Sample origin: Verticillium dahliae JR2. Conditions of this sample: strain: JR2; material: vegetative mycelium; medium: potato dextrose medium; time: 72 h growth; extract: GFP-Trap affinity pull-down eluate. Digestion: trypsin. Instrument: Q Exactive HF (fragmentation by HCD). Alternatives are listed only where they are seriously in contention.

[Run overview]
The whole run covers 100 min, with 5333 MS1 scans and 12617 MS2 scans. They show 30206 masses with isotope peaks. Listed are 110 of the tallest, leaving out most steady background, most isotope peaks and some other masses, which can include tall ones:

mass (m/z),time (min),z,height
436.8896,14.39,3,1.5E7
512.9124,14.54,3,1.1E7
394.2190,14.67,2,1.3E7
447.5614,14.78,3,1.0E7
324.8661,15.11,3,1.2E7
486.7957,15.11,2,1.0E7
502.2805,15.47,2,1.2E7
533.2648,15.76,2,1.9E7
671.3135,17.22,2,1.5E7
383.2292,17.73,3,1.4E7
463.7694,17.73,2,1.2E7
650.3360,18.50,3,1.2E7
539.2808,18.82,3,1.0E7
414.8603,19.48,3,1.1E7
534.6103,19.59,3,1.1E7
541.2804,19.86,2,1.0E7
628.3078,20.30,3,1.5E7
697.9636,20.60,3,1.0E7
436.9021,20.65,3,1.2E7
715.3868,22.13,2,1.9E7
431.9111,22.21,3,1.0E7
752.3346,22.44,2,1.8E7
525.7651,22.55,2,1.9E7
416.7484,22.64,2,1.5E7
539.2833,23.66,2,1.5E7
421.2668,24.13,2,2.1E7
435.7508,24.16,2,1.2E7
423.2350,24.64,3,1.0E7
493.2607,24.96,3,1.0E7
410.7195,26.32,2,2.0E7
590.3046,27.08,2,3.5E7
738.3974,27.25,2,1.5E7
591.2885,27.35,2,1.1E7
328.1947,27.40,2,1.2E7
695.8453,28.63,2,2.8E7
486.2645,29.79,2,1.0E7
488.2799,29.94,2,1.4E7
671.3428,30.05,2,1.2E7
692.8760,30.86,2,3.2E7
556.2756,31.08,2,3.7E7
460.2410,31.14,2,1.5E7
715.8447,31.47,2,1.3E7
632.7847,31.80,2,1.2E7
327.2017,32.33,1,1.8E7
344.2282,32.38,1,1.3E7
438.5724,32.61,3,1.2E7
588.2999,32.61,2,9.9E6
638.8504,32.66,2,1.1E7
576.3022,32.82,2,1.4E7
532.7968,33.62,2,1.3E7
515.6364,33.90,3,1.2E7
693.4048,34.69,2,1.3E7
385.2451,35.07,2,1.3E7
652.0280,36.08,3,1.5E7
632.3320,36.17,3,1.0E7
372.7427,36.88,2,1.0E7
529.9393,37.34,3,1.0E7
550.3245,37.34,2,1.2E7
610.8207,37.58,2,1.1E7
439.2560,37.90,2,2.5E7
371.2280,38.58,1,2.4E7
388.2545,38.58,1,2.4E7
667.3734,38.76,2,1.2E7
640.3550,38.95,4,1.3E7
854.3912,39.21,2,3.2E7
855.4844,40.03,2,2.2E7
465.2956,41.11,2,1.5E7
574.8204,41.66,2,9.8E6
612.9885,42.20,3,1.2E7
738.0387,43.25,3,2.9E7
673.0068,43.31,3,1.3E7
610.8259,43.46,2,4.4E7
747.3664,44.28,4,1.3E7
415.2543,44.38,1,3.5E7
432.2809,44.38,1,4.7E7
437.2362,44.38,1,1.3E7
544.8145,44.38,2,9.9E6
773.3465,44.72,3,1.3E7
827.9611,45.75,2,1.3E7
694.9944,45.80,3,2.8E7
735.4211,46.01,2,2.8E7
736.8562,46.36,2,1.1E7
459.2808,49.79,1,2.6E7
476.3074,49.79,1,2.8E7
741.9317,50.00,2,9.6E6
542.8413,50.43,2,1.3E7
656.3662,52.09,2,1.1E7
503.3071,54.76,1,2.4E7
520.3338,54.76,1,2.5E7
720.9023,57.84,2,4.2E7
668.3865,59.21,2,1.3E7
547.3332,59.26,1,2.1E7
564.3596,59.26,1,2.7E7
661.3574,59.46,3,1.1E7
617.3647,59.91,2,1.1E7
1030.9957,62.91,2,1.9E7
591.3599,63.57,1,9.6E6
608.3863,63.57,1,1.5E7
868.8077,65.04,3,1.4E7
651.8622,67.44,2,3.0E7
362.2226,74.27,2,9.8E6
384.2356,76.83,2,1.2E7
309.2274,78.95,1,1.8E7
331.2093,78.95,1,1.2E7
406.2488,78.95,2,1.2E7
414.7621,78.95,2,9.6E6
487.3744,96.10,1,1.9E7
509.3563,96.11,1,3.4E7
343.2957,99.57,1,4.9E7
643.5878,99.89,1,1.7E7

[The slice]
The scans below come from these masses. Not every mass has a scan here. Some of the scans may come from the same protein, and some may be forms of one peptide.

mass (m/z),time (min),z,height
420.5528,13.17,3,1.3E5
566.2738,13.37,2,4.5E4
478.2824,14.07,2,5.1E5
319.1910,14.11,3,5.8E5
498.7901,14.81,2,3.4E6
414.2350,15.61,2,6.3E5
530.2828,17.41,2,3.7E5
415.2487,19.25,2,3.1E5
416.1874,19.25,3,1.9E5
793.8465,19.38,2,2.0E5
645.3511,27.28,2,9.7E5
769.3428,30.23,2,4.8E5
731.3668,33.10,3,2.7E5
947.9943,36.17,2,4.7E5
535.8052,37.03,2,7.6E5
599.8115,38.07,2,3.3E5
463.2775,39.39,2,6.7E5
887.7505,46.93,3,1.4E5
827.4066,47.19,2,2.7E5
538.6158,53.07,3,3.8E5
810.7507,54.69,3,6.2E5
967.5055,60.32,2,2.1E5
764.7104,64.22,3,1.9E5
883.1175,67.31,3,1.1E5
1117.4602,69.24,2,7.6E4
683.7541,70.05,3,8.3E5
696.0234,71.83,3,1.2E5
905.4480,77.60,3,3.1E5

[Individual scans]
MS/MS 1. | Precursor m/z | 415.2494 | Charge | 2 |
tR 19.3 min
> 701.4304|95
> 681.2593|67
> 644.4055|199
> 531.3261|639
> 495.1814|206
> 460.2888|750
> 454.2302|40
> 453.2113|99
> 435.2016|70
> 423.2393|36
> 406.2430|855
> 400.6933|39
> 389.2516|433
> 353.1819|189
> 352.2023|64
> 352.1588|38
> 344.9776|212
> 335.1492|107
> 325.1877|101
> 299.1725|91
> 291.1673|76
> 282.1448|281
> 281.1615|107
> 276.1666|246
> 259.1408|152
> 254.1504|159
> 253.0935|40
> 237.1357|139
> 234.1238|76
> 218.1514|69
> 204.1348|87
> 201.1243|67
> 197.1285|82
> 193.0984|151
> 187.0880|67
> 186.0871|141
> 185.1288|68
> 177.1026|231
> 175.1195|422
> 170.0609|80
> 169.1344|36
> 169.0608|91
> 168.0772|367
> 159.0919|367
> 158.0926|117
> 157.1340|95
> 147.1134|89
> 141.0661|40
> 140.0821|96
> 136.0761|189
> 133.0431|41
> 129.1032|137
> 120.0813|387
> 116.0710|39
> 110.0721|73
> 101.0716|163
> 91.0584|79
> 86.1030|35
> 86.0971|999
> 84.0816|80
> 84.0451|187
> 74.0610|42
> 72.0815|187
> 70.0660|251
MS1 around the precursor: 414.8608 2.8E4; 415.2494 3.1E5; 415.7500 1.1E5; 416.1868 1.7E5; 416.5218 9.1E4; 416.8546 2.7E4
Leading candidate: QGLAAITR 99%
Protein: 3-deoxy-7-phosphoheptulonate synthase (BJF96_g9686, A0AA45AHT3)
Annotation:
immonium L/I	86.10
parent-H2O 2+	406.24
y(4)	460.29
y(5)	531.33
y(3)	389.25
y(1)	175.12
b(2)-H2O	168.08
b(3)-NH3	282.14
y(2)	276.17
y(6)	644.41
b(4)-NH3	353.18
immonium Q-NH3	84.05
a(1)	101.07
y(2)-NH3	259.14
b(2)	186.09
a(2)	158.09
b(3)-H2O	281.16
int. LA-CO	157.13
y(7)	701.43
b(2)-NH3	169.06
b(3)	299.17
int. LA	185.13
b(4)-H2O	352.20
immonium T	74.06
b(5)-H2O	423.24

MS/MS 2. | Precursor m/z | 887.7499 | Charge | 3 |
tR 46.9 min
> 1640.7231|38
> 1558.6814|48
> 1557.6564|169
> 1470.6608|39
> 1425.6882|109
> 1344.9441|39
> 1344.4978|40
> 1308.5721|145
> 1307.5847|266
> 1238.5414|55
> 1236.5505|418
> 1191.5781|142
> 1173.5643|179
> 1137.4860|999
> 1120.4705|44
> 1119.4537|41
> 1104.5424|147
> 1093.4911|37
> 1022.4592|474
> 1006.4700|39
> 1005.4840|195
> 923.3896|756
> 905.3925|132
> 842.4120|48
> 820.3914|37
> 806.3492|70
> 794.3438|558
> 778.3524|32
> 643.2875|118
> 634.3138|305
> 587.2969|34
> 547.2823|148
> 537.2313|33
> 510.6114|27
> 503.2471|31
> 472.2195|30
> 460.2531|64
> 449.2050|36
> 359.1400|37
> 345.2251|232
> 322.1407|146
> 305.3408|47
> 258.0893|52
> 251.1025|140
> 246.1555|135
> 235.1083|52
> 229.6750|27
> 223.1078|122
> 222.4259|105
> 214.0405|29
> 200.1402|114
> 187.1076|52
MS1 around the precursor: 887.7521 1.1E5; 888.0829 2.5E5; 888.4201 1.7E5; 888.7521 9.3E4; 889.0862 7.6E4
Leading candidate: AKPC[Carbamidomethyl]TLGNYVSYAVDVEC[Carbamidomethyl]SSDVAR 99%
Protein: FAD-binding PCMH-type domain-containing protein (BJF96_g6347, A0AA44WEU3)
Annotation:
y(10)	1137.49
y(8)	923.39
y(7)	794.34
y(9)	1022.46
y(11)	1236.55
y(6)	634.31
y(12)	1307.58
y(3)	345.23
b(9)	1005.48
b(11)-H2O	1173.56
y(14)	1557.66
y(5)	547.28
b(10)	1104.54
int. SYA	322.14
b(11)	1191.58
int. SY	251.10
y(2)	246.16
y(8)-H2O	905.39
int. SY-CO	223.11
int. PC[Carbamidomethyl]TLGN	643.29
b(2)	200.14
b(13)	1425.69
y(4)	460.25
int. VS	187.11
int. YA	235.11
int. PC[Carbamidomethyl]	258.09
b(8)	842.41
y(10)-NH3	1120.47
y(10)-H2O	1119.45
y(13)	1470.66
int. PC[Carbamidomethyl]T	359.14
b(15) 2+	820.39
int. YAVD	449.21
b(11)-H2O 2+	587.30
b(9) 2+	503.25
int. PC[Carbamidomethyl]TL	472.22

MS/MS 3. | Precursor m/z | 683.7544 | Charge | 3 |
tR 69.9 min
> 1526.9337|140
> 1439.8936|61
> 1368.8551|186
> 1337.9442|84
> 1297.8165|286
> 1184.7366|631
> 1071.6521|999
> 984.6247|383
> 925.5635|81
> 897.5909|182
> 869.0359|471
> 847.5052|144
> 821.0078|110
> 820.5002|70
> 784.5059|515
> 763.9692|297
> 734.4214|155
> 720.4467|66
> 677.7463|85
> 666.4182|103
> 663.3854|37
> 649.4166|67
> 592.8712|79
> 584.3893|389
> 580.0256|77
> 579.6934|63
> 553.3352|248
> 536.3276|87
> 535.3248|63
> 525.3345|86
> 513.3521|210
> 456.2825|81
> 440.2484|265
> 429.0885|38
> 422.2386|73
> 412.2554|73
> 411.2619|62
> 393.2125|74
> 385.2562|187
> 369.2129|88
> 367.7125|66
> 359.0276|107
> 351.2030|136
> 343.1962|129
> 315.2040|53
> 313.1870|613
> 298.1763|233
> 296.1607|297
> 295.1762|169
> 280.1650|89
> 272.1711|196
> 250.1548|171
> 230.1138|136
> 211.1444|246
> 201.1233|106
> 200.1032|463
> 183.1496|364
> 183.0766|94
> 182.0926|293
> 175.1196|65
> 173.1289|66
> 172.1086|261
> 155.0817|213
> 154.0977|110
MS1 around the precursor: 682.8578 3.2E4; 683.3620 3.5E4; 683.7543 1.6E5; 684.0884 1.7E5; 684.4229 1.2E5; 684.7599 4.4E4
Leading candidate: QALPLSAALLSSLTVAKLPR 99%
Protein: Large ribosomal subunit protein eL14 domain-containing protein (BJF96_g8771, A0A2J8E1S0)
Annotation:
y(10)	1071.65
y(11)	1184.74
b(3)	313.19
y(7)	784.51
y(17) 2+	869.04
b(2)	200.10
y(5)	584.39
y(9)	984.62
int. LP-CO	183.15
y(15) 2+	763.97
b(3)-NH3	296.16
b(2)-H2O	182.09
y(12)	1297.82
int. PLSAA	440.25
a(2)	172.11
int. PLSAAL	553.34
int. LP	211.14
int. PLS	298.18
y(4)	513.35
y(2)	272.17
y(3)	385.26
y(13)	1368.86
y(8)	897.59
b(3)-H2O	295.18
b(8)-H2O	734.42
b(9)-H2O	847.51
y(15)	1526.93
int. SAA	230.11
int. LSAA	343.20
y(16) 2+ 13C	821.01
int. LS	201.12
b(2)-NH3	183.08
int. PLS-H2O	280.17
int. PLSA	369.21
y(10) 2+	536.33
parent-H2O 3+	677.75
y(18) 2+	925.56
y(11) 2+	592.87
y(17) 3+ 13C	580.03
b(4)-NH3	393.21
y(16) 2+	820.50
y(12) 2+	649.42
int. LS-CO	173.13
y(14) 2+	720.45
y(1)	175.12
y(17) 3+	579.69
int. LPLS	411.26
y(14)	1439.89
b(7)-H2O	663.39

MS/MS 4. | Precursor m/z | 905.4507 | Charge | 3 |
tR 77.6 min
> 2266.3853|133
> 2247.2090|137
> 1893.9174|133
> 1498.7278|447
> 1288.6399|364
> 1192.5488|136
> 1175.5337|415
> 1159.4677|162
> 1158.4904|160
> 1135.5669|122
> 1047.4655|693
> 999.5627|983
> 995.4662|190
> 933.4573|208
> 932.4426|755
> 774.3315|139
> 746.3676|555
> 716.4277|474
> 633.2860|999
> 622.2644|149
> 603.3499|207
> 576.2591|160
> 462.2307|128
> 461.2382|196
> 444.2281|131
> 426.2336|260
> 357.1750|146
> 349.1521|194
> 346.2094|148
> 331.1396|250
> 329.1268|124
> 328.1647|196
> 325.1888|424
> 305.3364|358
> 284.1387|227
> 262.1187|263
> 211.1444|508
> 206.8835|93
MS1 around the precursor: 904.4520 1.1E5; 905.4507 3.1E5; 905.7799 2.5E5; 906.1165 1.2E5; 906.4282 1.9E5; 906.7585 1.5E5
Leading candidate: no confident match

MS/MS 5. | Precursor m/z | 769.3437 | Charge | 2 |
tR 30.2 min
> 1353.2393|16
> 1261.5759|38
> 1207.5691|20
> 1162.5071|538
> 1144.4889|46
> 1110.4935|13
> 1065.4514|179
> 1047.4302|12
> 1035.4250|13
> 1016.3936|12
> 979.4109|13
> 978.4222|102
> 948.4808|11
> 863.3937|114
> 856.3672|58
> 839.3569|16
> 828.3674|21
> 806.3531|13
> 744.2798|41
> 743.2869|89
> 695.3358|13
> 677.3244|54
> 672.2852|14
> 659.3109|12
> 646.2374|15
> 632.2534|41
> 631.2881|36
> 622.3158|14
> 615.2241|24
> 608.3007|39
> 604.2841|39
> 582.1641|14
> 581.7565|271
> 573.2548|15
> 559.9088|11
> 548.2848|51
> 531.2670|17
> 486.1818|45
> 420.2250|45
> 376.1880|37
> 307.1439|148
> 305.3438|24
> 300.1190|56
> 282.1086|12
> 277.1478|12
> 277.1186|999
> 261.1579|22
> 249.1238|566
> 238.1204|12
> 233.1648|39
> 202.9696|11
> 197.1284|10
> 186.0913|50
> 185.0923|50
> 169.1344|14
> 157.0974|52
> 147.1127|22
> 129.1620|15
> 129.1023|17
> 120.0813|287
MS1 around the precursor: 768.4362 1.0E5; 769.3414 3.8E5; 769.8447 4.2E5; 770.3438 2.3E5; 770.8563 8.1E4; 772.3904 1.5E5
Leading candidate: FEVPSDGEEQIC[Carbamidomethyl]K 99%
Protein: V-type proton ATPase catalytic subunit A (BJF96_g1364, A0AA44WRD0)
Annotation:
b(2)	277.12
a(2)	249.12
y(10)	1162.51
immonium F	120.08
y(10) 2+	581.76
y(9)	1065.45
y(2)	307.14
y(7)	863.39
y(8)	978.42
int. PSD	300.12
y(5)	677.32
int. PS-CO	157.10
y(4)	548.28
int. PS	185.09
y(10)-H2O	1144.49
int. PSDGE	486.18
y(3)	420.23
y(11)	1261.58
b(3)	376.19
y(11) 2+	631.29
int. PSDGEE	615.22
y(1)	147.11
y(1)-H2O	129.10
int. VP-CO	169.13
int. PSD-H2O	282.11
int. VP	197.13

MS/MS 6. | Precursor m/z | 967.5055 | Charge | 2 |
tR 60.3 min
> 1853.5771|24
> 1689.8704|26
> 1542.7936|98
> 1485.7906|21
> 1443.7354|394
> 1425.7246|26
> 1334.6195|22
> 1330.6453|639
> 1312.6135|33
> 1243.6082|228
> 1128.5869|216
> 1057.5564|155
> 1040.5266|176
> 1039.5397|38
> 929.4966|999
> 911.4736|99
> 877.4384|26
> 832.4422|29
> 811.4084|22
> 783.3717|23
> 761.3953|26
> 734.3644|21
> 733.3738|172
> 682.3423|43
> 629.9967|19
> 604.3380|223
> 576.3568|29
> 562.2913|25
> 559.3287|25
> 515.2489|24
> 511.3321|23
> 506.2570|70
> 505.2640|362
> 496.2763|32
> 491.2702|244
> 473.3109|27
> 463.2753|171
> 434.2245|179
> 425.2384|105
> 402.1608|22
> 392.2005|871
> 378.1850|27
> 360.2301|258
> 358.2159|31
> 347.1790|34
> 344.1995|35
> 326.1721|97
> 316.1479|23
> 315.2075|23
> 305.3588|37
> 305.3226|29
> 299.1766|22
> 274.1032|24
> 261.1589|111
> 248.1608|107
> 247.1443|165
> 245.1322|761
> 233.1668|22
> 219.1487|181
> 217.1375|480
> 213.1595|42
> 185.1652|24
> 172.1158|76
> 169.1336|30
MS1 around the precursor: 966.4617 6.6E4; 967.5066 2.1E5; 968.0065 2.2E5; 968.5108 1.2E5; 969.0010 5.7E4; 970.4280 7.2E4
Leading candidate: MLFVLSDAQPVEVAGETK 99%
Protein: Cupin type-2 domain-containing protein (BJF96_g7745, A0A2J8BW10)
Annotation:
y(9)	929.50
b(3)	392.20
b(2)	245.13
a(2)	217.14
y(14)	1443.74
y(5)	505.26
int. LFV	360.23
b(4)	491.27
y(12)	1243.61
y(6)	604.34
y(11)	1128.59
int. FV-CO	219.15
y(4)	434.22
y(10)-NH3	1040.53
y(7)	733.37
a(4)	463.28
int. FV	247.14
y(10)	1057.56
int. LF	261.16
y(2)	248.16
int. PVEV	425.24
y(9)-H2O	911.47
y(15)	1542.79
int. PVE	326.17
int. VL	213.16
y(10)-H2O	1039.54
int. PVEVA	496.28
y(8)	832.44
int. LFVL	473.31
y(16)	1689.87
y(14)-H2O	1425.72
int. VL-CO	185.17
int. SDA	274.10
int. LSD	316.15
int. SDAQ	402.16
int. LF-CO	233.17

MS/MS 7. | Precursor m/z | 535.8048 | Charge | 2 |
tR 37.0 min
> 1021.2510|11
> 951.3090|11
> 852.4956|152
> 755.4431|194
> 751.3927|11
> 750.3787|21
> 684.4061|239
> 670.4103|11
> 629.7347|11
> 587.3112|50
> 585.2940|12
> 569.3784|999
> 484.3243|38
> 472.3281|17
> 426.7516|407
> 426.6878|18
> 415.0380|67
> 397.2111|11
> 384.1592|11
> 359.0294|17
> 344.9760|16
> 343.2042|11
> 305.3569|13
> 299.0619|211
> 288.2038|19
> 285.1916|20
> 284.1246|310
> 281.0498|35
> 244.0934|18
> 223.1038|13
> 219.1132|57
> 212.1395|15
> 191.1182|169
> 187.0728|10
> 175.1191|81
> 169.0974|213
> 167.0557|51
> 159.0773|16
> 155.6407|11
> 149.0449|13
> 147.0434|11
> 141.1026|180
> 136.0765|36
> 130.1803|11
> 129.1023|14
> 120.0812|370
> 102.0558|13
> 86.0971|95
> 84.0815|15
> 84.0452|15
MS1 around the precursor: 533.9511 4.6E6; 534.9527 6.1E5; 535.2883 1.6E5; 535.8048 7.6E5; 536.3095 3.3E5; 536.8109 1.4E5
Leading candidate: FAPADPALLR 99%
Protein: Riboflavin synthase (BJF96_g8478, A0A2J8BTT7)
Annotation:
y(5)	569.38
y(8) 2+	426.75
immonium F	120.08
int. PAD	284.12
y(6)	684.41
int. AP	169.10
y(7)	755.44
int. AP-CO	141.10
a(2)	191.12
y(8)	852.50
immonium L/I	86.10
y(1)	175.12
b(2)	219.11
y(5) 2+	285.19
y(2)	288.20
y(4)	472.33
int. AD-CO	159.08
int. DPAL	397.21
int. AD	187.07

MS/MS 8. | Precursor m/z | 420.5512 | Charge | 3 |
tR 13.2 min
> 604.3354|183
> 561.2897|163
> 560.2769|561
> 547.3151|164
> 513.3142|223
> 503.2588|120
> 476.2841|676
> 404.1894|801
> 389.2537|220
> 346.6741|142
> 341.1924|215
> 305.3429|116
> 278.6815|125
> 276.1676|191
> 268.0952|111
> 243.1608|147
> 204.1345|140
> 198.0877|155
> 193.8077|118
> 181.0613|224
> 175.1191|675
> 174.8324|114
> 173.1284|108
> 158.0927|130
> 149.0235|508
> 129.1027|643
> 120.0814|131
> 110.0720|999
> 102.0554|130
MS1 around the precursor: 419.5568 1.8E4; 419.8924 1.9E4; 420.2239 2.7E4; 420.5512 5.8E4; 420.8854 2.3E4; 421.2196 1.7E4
Leading candidate: KHSESSGASITR 98%
Protein: Large ribosomal subunit protein uL3 (BJF96_g443, A0A2J8CI74)
Annotation:
immonium H	110.07
y(4)	476.28
y(1)	175.12
y(3)	389.25
y(2)	276.17
y(6)	604.34
y(5)	547.32
y(1)-NH3	158.09
immonium E	102.06

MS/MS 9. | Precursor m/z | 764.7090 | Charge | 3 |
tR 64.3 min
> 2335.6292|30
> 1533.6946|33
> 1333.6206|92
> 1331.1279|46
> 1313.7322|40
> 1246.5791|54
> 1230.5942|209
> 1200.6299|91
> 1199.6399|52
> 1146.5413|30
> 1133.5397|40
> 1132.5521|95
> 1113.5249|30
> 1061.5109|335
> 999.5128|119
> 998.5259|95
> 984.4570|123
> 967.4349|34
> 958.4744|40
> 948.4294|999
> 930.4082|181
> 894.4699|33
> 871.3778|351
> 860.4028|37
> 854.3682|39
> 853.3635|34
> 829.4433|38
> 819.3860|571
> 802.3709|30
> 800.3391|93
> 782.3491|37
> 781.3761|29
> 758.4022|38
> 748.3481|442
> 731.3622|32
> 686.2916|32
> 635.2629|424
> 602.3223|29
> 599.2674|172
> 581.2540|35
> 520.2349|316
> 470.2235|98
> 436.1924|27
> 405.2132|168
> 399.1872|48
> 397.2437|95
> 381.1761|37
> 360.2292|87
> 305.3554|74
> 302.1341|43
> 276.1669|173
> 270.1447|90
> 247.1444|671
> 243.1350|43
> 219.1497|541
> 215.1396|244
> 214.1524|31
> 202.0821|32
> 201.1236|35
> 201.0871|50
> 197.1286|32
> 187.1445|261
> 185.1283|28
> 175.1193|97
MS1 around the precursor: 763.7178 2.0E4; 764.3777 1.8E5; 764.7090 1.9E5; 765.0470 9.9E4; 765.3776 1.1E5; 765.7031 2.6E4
Leading candidate: unknown

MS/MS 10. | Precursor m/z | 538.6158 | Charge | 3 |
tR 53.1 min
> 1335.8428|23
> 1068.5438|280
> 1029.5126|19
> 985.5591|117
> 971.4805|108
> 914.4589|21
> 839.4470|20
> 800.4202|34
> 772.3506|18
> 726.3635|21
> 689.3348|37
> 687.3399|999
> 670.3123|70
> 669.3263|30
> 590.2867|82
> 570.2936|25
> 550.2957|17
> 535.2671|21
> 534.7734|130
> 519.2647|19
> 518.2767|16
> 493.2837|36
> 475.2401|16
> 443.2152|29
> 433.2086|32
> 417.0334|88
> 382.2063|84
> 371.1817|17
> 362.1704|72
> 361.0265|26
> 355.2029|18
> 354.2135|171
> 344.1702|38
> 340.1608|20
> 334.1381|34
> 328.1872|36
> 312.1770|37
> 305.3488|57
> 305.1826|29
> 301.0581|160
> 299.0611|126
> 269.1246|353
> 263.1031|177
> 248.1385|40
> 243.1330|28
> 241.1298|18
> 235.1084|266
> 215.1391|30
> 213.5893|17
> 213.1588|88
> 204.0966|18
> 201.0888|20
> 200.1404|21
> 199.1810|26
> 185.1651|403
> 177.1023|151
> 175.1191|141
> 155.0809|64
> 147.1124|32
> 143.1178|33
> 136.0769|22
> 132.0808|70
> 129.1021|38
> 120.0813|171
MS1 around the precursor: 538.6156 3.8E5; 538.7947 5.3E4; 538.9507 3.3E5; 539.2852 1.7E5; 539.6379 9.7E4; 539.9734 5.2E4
Leading candidate: IVDFAPGNIPFMHR 99%
Protein: Cupin type-2 domain-containing protein (BJF96_g7745, A0A2J8BW10)
Annotation:
y(5)	687.34
a(2)	185.17
int. PGN	269.12
y(9)	1068.54
int. DF-CO	235.11
int. DF	263.10
immonium F	120.08
y(1)	175.12
y(9) 2+	534.77
y(8)	971.48
b(2)	213.16
int. PGNI	382.21
y(4)	590.29
int. VDF	362.17
y(5)-NH3	670.31
int. PG	155.08
y(5) 2+	344.17
y(2)	312.18
b(3)	328.19
int. DFA	334.14
y(6)	800.42
int. VDFA	433.21
y(3)	443.22
y(10) 2+	570.29
y(7)	914.46
int. APGN	340.16

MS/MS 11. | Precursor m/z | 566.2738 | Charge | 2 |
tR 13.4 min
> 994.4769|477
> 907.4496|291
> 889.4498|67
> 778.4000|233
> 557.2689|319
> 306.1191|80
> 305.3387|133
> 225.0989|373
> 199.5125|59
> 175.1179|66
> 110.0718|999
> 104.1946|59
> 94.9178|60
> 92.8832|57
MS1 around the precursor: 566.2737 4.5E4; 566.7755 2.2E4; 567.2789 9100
Leading candidate: HSESSGASITR 90%
Protein: Large ribosomal subunit protein uL3 (BJF96_g443, A0A2J8CI74)
Annotation:
immonium H	110.07
y(10)	994.48
b(2)	225.10
parent-H2O 2+	557.27
y(9)	907.45
y(8)	778.40
y(9)-H2O	889.45
y(1)	175.12

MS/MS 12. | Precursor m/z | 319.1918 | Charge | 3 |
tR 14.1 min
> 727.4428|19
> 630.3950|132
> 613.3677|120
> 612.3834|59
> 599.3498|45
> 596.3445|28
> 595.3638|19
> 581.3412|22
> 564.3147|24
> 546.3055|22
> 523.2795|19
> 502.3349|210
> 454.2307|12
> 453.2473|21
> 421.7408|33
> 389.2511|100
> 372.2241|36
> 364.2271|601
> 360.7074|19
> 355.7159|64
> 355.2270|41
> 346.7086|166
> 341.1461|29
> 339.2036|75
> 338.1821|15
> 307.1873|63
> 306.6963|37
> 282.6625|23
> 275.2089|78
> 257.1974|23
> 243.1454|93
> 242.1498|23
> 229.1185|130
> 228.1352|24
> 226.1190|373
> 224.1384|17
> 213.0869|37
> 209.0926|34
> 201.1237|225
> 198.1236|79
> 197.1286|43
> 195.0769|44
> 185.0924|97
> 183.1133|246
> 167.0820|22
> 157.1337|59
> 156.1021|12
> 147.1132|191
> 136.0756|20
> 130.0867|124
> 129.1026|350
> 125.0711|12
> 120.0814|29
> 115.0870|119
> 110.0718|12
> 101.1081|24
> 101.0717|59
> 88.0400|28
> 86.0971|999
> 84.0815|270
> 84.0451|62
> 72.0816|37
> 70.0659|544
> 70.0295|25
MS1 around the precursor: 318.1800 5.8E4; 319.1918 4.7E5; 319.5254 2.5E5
Leading candidate: LDPQLNKK 99%
Protein: 60S ribosomal protein L31 (BJF96_g4318, A0A2J8D9L9)
Annotation:
immonium L/I	86.10
y(6) 2+	364.23
immonium P	70.07
int. PQ	226.12
y(1)-H2O	129.10
immonium K-NH3	84.08
a(2)	201.12
y(4)	502.33
y(1)	147.11
y(5)	630.40
b(2)	229.12
y(1)-NH3	130.09
y(5)-NH3	613.37
y(3)	389.25
int. DP-CO	185.09
int. NK	243.15
int. PQ-CO	198.12
y(2)	275.21
int. PQL	339.20
y(6)-NH3 2+	355.72
y(5)-NH3 2+	307.19
immonium Q-NH3	84.05
immonium Q	101.07
int. DP	213.09
y(3)-NH3	372.22
y(7) 2+	421.74
int. DPQ	341.15
immonium D	88.04
immonium K	101.11
int. LN	228.14
y(2)-H2O	257.20
int. QL	242.15
int. PQLNK	581.34
int. PQLN	453.25
y(6)	727.44
b(4)	454.23

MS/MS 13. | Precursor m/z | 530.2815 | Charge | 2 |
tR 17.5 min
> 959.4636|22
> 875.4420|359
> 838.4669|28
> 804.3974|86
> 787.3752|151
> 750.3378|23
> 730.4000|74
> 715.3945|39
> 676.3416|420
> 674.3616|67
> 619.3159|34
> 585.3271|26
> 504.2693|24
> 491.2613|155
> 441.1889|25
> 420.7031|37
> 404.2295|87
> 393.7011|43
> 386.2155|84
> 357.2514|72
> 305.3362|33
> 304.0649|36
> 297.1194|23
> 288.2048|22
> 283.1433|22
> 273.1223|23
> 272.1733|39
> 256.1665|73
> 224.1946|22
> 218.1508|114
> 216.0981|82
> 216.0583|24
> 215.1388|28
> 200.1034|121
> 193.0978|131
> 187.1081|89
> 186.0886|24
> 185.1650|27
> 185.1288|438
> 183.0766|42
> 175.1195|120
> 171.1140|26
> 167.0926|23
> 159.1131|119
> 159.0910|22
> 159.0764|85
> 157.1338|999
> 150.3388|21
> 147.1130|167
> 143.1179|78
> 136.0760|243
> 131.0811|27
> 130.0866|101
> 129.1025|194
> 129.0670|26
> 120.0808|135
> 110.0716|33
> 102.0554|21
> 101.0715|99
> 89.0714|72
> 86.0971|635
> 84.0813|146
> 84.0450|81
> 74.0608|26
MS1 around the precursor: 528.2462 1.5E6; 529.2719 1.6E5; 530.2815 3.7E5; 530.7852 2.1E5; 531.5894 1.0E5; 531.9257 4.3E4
Leading candidate: AIAQGQSWAK 99%
Protein: V-type proton ATPase catalytic subunit A (BJF96_g1364, A0AA44WRD0)
Annotation:
a(2)	157.13
immonium L/I	86.10
b(2)	185.13
y(6)	676.34
y(8)	875.44
y(1)-H2O	129.10
y(1)	147.11
y(4)	491.26
y(7)-NH3	787.38
immonium K-NH3	84.08
int. AQ	200.10
y(2)	218.15
y(1)-NH3	130.09
immonium Q	101.07
y(3)	404.23
y(7)	804.40
int. QS	216.10
immonium Q-NH3	84.05
b(3)	256.17
y(7)-H2O 2+	393.70
y(5)	619.32
int. QG	186.09
immonium W	159.09

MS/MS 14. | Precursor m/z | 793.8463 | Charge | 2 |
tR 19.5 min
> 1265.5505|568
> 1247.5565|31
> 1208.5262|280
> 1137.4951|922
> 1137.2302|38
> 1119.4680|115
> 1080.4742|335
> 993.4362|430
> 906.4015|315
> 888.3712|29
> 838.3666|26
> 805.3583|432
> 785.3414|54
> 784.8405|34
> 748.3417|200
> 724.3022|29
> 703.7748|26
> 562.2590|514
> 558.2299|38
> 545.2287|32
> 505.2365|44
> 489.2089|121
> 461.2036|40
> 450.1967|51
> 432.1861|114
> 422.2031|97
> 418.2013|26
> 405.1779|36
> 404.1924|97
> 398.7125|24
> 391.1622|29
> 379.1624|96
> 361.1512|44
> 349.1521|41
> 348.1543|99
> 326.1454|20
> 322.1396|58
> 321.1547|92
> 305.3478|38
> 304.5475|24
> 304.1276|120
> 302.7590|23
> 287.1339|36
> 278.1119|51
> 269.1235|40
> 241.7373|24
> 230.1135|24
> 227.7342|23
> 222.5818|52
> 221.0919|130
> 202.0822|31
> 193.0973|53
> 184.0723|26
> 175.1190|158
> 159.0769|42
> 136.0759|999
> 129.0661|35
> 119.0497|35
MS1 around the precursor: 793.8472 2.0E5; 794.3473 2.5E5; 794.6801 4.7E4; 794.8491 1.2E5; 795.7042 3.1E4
Leading candidate: TGYGAGSSTGWGSNER 99%
Protein: RRM domain-containing protein (BJF96_g1569, A0AA44WSU0)
Annotation:
immonium Y	136.08
y(11)	1137.50
y(13)	1265.55
y(5)	562.26
y(7)	805.36
y(9)	993.44
y(10)	1080.47
y(8)	906.40
y(12)	1208.53
y(6)	748.34
y(1)	175.12
int. GY	221.09
b(6)-H2O	489.21
b(3)-H2O	304.13
y(11)-H2O	1119.47
b(5)-H2O	432.19
a(5)	422.20
b(4)	379.16
b(3)	322.14
parent-NH3 2+	785.34
int. GY-CO	193.10
int. GYG	278.11
b(5)	450.20
b(4)-H2O	361.15
y(4)	505.24
b(2)	159.08
int. GYGA	349.15
y(2)-NH3	287.13
int. GA	129.07
parent-H2O 2+	784.84
y(5)-NH3	545.23
y(13)-H2O	1247.56
int. SN	202.08
y(3)	418.20
int. SN-H2O	184.07

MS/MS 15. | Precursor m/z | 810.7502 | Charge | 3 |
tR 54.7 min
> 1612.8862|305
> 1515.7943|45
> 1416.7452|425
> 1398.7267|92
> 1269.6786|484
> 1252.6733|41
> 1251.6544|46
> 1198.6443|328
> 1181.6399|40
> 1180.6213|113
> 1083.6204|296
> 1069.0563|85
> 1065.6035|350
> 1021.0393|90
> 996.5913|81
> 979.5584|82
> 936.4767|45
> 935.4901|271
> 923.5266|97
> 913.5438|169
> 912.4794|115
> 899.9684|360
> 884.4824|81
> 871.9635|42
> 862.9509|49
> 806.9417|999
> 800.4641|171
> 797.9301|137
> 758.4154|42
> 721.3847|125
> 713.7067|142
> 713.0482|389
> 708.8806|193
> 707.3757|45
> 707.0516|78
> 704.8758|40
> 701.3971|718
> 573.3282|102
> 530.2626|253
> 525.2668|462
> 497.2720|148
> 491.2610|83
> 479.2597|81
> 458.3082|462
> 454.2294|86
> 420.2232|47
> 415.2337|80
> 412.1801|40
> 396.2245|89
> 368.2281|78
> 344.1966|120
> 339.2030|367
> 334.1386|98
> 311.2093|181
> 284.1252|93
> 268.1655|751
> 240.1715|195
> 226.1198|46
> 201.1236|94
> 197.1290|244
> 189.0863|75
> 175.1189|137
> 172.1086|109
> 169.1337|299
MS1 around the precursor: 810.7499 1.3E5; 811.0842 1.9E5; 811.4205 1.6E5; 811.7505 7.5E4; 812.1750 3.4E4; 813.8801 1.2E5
Leading candidate: unknown

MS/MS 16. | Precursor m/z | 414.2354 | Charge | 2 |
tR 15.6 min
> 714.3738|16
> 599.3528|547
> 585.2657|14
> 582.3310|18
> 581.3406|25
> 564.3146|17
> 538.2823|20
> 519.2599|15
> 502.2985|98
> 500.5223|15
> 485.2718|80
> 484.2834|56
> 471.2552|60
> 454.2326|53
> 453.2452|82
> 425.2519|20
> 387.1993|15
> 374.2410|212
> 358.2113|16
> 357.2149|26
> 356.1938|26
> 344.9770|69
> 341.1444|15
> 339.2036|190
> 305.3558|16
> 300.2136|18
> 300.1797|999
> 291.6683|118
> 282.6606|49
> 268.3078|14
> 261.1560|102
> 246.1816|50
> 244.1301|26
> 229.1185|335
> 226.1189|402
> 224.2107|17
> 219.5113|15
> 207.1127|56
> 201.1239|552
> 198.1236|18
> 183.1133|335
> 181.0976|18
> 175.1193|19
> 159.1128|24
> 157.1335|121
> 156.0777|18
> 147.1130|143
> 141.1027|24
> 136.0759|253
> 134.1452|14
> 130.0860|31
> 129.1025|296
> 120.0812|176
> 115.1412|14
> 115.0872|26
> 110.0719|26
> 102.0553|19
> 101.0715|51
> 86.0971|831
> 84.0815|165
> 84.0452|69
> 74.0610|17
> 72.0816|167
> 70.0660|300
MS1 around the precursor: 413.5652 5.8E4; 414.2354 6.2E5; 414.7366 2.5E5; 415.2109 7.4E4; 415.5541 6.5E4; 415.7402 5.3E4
Against scan 12, the neutral mass is about 128.10 Da lighter. Recurring here: that scan's b(2), b(4) and y(1). Moved by the same mass, divided by the ion's charge: scan 12's y(3) to 261.16 (y(2) here), y(4) to 374.24 (y(3) here), y(5) to 502.30 (y(4) here), y(6) to 599.35 (y(5) here), y(6) 2+ to 300.18 (y(5) 2+ here).
Leading candidate: LDPQLNK 99%
Protein: 60S ribosomal protein L31 (BJF96_g4318, A0A2J8D9L9)
Annotation:
y(5) 2+	300.18
immonium L/I	86.10
a(2)	201.12
y(5)	599.35
int. PQ	226.12
b(2)	229.12
immonium P	70.07
y(1)-H2O	129.10
y(3)	374.24
int. PQL	339.20
immonium K-NH3	84.08
y(1)	147.11
y(5)-NH3 2+	291.67
y(2)	261.16
y(4)	502.30
int. PQLN	453.25
y(4)-NH3	485.27
immonium Q-NH3	84.05
b(4)	454.23
immonium Q	101.07
y(1)-NH3	130.09
y(2)-NH3	244.13
int. QLN	356.19
y(3)-NH3	357.21
int. PQ-CO	198.12
y(5)-NH3	582.33
y(6)	714.37
int. DPQ	341.14

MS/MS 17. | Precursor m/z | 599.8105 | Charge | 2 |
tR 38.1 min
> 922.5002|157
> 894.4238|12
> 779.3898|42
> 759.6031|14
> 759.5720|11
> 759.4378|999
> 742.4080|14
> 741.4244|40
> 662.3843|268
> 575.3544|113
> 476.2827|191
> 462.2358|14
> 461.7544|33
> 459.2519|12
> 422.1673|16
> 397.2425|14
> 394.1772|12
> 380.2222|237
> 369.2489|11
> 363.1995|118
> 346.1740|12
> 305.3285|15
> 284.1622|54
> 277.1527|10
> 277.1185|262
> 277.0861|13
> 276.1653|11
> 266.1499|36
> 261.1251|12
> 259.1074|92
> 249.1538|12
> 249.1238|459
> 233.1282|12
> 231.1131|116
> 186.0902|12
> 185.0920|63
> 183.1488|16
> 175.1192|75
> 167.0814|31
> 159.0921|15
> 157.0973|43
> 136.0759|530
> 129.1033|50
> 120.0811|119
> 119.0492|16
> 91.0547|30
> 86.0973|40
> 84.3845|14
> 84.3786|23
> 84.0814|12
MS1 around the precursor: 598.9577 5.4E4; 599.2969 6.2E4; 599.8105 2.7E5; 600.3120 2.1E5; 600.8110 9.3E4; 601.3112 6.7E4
Leading candidate: EFYPSVISTR 99%
Protein: biotin synthase (BJF96_g5805, A0A2J8DK11)
Annotation:
y(7)	759.44
immonium Y	136.08
a(2)	249.12
y(6)	662.38
b(2)	277.12
y(7) 2+	380.22
y(4)	476.28
y(8)	922.50
immonium F	120.08
y(3)	363.20
y(5)	575.35
b(2)-H2O	259.11
y(1)	175.12
int. PS	185.09
int. PSV	284.16
int. PS-CO	157.10
y(7)-H2O	741.42
immonium L/I	86.10
int. PSV-H2O	266.15
y(8) 2+	461.75
int. PS-H2O	167.08
b(3)-H2O	422.17
y(7)-NH3	742.41
int. PSVI	397.24
y(3)-NH3	346.17
y(4)-NH3	459.25
int. YP-CO	233.13
int. YP	261.13
y(2)	276.17

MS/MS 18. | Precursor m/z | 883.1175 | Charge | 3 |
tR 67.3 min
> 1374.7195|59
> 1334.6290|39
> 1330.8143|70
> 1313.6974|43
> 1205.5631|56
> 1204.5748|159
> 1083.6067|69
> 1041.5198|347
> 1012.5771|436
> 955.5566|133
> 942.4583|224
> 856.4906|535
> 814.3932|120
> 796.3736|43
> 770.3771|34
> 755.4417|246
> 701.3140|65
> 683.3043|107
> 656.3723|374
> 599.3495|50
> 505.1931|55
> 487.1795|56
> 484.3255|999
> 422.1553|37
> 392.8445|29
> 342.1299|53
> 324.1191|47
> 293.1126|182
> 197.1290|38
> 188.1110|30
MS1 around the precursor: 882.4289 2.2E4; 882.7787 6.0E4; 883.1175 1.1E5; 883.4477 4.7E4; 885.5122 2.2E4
Leading candidate: IN[Deamidated]GDQATIQVYEETAGVTVGDPVLR via the M+1 peak 85%
Protein: V-type proton ATPase catalytic subunit A (BJF96_g1364, A0AA44WRD0)
Annotation:
y(4)	484.33
y(8)	856.49
y(10)	1012.58
y(6)	656.37
b(10)	1041.52
y(7)	755.44
b(9)	942.46
int. YE	293.11
b(11)	1204.57
y(9)	955.56
b(8)	814.39
b(7)-H2O	683.30
y(11)	1083.61
b(7)	701.31
y(5)	599.35
y(13)	1313.70
b(8)-H2O	796.37
int. PV	197.13
int. YEE	422.16

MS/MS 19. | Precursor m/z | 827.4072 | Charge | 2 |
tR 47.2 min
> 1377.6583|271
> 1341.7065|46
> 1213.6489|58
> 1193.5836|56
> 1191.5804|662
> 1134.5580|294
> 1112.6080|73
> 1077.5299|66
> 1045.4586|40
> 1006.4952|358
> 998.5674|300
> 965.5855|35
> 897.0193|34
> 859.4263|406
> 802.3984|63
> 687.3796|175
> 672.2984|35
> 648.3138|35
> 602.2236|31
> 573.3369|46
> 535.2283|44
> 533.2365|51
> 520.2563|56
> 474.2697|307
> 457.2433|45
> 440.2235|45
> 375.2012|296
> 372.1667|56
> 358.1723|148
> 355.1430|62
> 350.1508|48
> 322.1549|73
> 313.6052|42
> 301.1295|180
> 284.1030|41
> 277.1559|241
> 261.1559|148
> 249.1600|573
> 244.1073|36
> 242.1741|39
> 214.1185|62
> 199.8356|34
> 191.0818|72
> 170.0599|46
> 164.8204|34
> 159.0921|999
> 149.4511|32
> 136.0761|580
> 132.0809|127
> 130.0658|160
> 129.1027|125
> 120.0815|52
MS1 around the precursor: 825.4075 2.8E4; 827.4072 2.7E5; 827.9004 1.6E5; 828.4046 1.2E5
Leading candidate: IYWGGAFGDNVVNNK 99%
Protein: NADP-dependent oxidoreductase domain-containing protein (VDGE_08562, A0A444S4C7)
Annotation:
immonium W	159.09
y(12)	1191.58
immonium Y	136.08
a(2)	249.16
y(8)	859.43
y(9)	1006.50
y(4)	474.27
y(3)	375.20
y(11)	1134.56
y(13)	1377.66
b(2)	277.16
int. WGG	301.13
y(6)	687.38
y(3)-NH3	358.17
y(2)	261.16
y(1)-H2O	129.10
int. YW-CO	322.15
y(10)	1077.53
y(7)	802.40
int. NV	214.12
b(4)	520.26
int. WGGA	372.17
immonium F	120.08
int. YW	350.15
y(5)	573.34
y(4)-NH3	457.24
int. WG	244.11
b(6)	648.31

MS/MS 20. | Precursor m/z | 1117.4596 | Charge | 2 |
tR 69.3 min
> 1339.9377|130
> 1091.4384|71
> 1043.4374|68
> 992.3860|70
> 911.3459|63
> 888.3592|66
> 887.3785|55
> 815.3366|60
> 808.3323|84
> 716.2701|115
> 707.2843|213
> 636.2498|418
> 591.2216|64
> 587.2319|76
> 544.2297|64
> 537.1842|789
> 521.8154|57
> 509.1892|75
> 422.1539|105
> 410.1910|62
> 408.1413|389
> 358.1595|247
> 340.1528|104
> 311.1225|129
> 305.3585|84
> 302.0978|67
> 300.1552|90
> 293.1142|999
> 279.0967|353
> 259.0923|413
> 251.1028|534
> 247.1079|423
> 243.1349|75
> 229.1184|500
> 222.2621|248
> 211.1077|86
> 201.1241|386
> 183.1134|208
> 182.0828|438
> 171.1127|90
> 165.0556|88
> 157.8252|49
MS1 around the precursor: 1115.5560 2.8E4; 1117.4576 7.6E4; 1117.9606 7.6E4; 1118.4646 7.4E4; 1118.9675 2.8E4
Leading candidate: DYEEVATDSVGDDEGLEVEY 90%
Protein: Tubulin alpha chain (BJF96_g4905, A0A444SAD9)
Annotation:
y(2)-H2O	293.11
b(4)	537.18
a(2)	251.10
int. EV	229.12
y(1)	182.08
b(5)	636.25
int. EE	259.09
b(3)	408.14
int. EV-CO	201.12
b(2)	279.10
int. EEV	358.16
b(6)	707.28
y(2)	311.12
int. YEE	422.15
int. VA	171.11
int. EVA	300.16
int. EV-H2O	211.11
b(7)	808.33
a(4)	509.19
int. LE	243.13
b(10)-H2O	1091.44
b(9)-H2O	992.39
int. DEG	302.10
y(3)	410.19

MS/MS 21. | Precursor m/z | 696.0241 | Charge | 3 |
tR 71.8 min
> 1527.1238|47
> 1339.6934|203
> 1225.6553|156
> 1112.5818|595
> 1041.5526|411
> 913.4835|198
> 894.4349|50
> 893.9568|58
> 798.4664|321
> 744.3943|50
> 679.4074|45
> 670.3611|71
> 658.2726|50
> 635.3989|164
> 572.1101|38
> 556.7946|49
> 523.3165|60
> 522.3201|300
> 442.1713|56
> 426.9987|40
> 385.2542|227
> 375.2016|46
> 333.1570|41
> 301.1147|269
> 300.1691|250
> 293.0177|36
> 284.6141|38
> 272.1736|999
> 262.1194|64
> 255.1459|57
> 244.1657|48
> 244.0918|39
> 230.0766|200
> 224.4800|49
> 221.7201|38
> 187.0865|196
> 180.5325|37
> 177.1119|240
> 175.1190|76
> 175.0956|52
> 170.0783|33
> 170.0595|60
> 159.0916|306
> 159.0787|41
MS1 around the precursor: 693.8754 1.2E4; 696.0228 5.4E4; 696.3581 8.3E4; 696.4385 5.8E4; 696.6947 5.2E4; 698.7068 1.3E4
Leading candidate: LWNDAFNLAQDYLHIPR 99%
Protein: Malate synthase (VDGE_01774, A0A444S432)
Annotation:
y(2)	272.17
y(9)	1112.58
y(8)	1041.55
y(6)	798.47
immonium W	159.09
y(4)	522.32
int. NDA	301.11
b(2)	300.17
y(3)	385.25
y(11)	1339.69
int. ND	230.08
y(7)	913.48
y(5)	635.40
y(10)	1225.66
y(1)	175.12
y(11) 2+	670.36
int. FN	262.12
y(15) 2+	893.96
y(2)-NH3	255.15
y(9) 2+	556.79
int. FNL	375.20
int. AFN	333.16
int. QD	244.09

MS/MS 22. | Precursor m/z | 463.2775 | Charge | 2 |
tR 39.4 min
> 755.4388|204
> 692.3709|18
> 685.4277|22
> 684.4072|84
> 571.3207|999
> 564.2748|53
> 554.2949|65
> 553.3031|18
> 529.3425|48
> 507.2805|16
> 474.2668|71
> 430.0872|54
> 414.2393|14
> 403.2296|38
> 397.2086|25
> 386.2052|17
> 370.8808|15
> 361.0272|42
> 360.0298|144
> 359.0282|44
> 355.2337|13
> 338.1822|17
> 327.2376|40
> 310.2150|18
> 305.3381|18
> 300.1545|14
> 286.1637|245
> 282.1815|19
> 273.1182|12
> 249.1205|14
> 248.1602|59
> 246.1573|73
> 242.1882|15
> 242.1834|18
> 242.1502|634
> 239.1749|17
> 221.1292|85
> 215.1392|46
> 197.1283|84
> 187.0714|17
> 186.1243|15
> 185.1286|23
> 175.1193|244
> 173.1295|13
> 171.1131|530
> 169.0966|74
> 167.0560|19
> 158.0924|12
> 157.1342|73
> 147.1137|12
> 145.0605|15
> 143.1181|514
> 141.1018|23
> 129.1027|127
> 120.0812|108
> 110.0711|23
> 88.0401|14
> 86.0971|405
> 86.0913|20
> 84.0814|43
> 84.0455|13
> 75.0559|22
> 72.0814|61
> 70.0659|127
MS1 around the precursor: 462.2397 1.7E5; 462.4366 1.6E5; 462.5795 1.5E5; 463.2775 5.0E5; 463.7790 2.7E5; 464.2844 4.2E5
Leading candidate: GIALPALDR 99%
Protein: V-type proton ATPase catalytic subunit A (BJF96_g1364, A0AA44WRD0)
Annotation:
y(5)	571.32
b(3)	242.15
b(2)	171.11
a(2)	143.12
immonium L/I	86.10
y(5) 2+	286.16
y(1)	175.12
y(7)	755.44
immonium P	70.07
y(6)	684.41
int. PA	169.10
int. IA-CO	157.13
y(4)	474.27
y(5)-NH3	554.29
a(4)	327.24
y(3)	403.23
int. PALD	397.21
int. IA	185.13
int. PA-CO	141.10
int. ALP	282.18
y(3)-NH3	386.21
int. ALD	300.15
immonium D	88.04
b(4)	355.23
y(2)-NH3	273.12
y(1)-NH3	158.09

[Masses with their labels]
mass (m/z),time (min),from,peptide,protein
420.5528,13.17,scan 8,KHSESSGASITR,Large ribosomal subunit protein uL3 (A0A2J8CI74)
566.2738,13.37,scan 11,HSESSGASITR,Large ribosomal subunit protein uL3 (A0A2J8CI74)
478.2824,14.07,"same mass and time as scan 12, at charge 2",LDPQLNKK,60S ribosomal protein L31 (A0A2J8D9L9)
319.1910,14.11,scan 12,LDPQLNKK,60S ribosomal protein L31 (A0A2J8D9L9)
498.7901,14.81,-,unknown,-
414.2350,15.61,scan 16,LDPQLNK,60S ribosomal protein L31 (A0A2J8D9L9)
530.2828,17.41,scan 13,AIAQGQSWAK,V-type proton ATPase catalytic subunit A (A0AA44WRD0)
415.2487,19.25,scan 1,QGLAAITR,3-deoxy-7-phosphoheptulonate synthase (A0AA45AHT3)
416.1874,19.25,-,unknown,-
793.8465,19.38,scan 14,TGYGAGSSTGWGSNER,RRM domain-containing protein (A0AA44WSU0)
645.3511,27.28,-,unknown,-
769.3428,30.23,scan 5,FEVPSDGEEQIC[Carbamidomethyl]K,V-type proton ATPase catalytic subunit A (A0AA44WRD0)
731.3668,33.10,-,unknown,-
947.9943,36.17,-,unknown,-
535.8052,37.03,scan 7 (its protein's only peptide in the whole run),FAPADPALLR,Riboflavin synthase (A0A2J8BTT7) (rests on one peptide)
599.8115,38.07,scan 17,EFYPSVISTR,biotin synthase (A0A2J8DK11)
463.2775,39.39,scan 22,GIALPALDR,V-type proton ATPase catalytic subunit A (A0AA44WRD0)
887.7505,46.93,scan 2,AKPC[Carbamidomethyl]TLGNYVSYAVDVEC[Carbamidomethyl]SSDVAR,FAD-binding PCMH-type domain-containing protein (A0AA44WEU3)
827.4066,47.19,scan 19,IYWGGAFGDNVVNNK,NADP-dependent oxidoreductase domain-containing protein (A0A444S4C7)
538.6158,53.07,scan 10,IVDFAPGNIPFMHR,Cupin type-2 domain-containing protein (A0A2J8BW10)
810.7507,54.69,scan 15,unknown,-
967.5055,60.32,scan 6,MLFVLSDAQPVEVAGETK,Cupin type-2 domain-containing protein (A0A2J8BW10)
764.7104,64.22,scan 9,unknown,-
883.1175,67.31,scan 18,IN[Deamidated]GDQATIQVYEETAGVTVGDPVLR via the M+1 peak,V-type proton ATPase catalytic subunit A (A0AA44WRD0)
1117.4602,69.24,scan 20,DYEEVATDSVGDDEGLEVEY,Tubulin alpha chain (A0A444SAD9)
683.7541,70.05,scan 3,QALPLSAALLSSLTVAKLPR,Large ribosomal subunit protein eL14 domain-containing protein (A0A2J8E1S0)
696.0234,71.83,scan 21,LWNDAFNLAQDYLHIPR,Malate synthase (A0A444S432)
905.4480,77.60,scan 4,unknown,-

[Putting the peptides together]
- Scans 5, 13, 18 and 22: 4 peptides of V-type proton ATPase catalytic subunit A (BJF96_g1364, A0AA44WRD0). These scans cover residues 232-256, 296-304, 728-737 and 754-766 of its 785 residues.
- Scans 6 and 10: 2 peptides of Cupin type-2 domain-containing protein (BJF96_g7745, A0A2J8BW10). These scans cover residues 91-104 and 155-172 of its 191 residues.
- Scans 8 and 11: 2 peptides of Large ribosomal subunit protein uL3 (BJF96_g443, A0A2J8CI74). These scans cover residues 136-147 of its 391 residues.
- Scans 12 and 16: 2 peptides of 60S ribosomal protein L31 (BJF96_g4318, A0A2J8D9L9). These scans cover residues 63-70 of its 123 residues.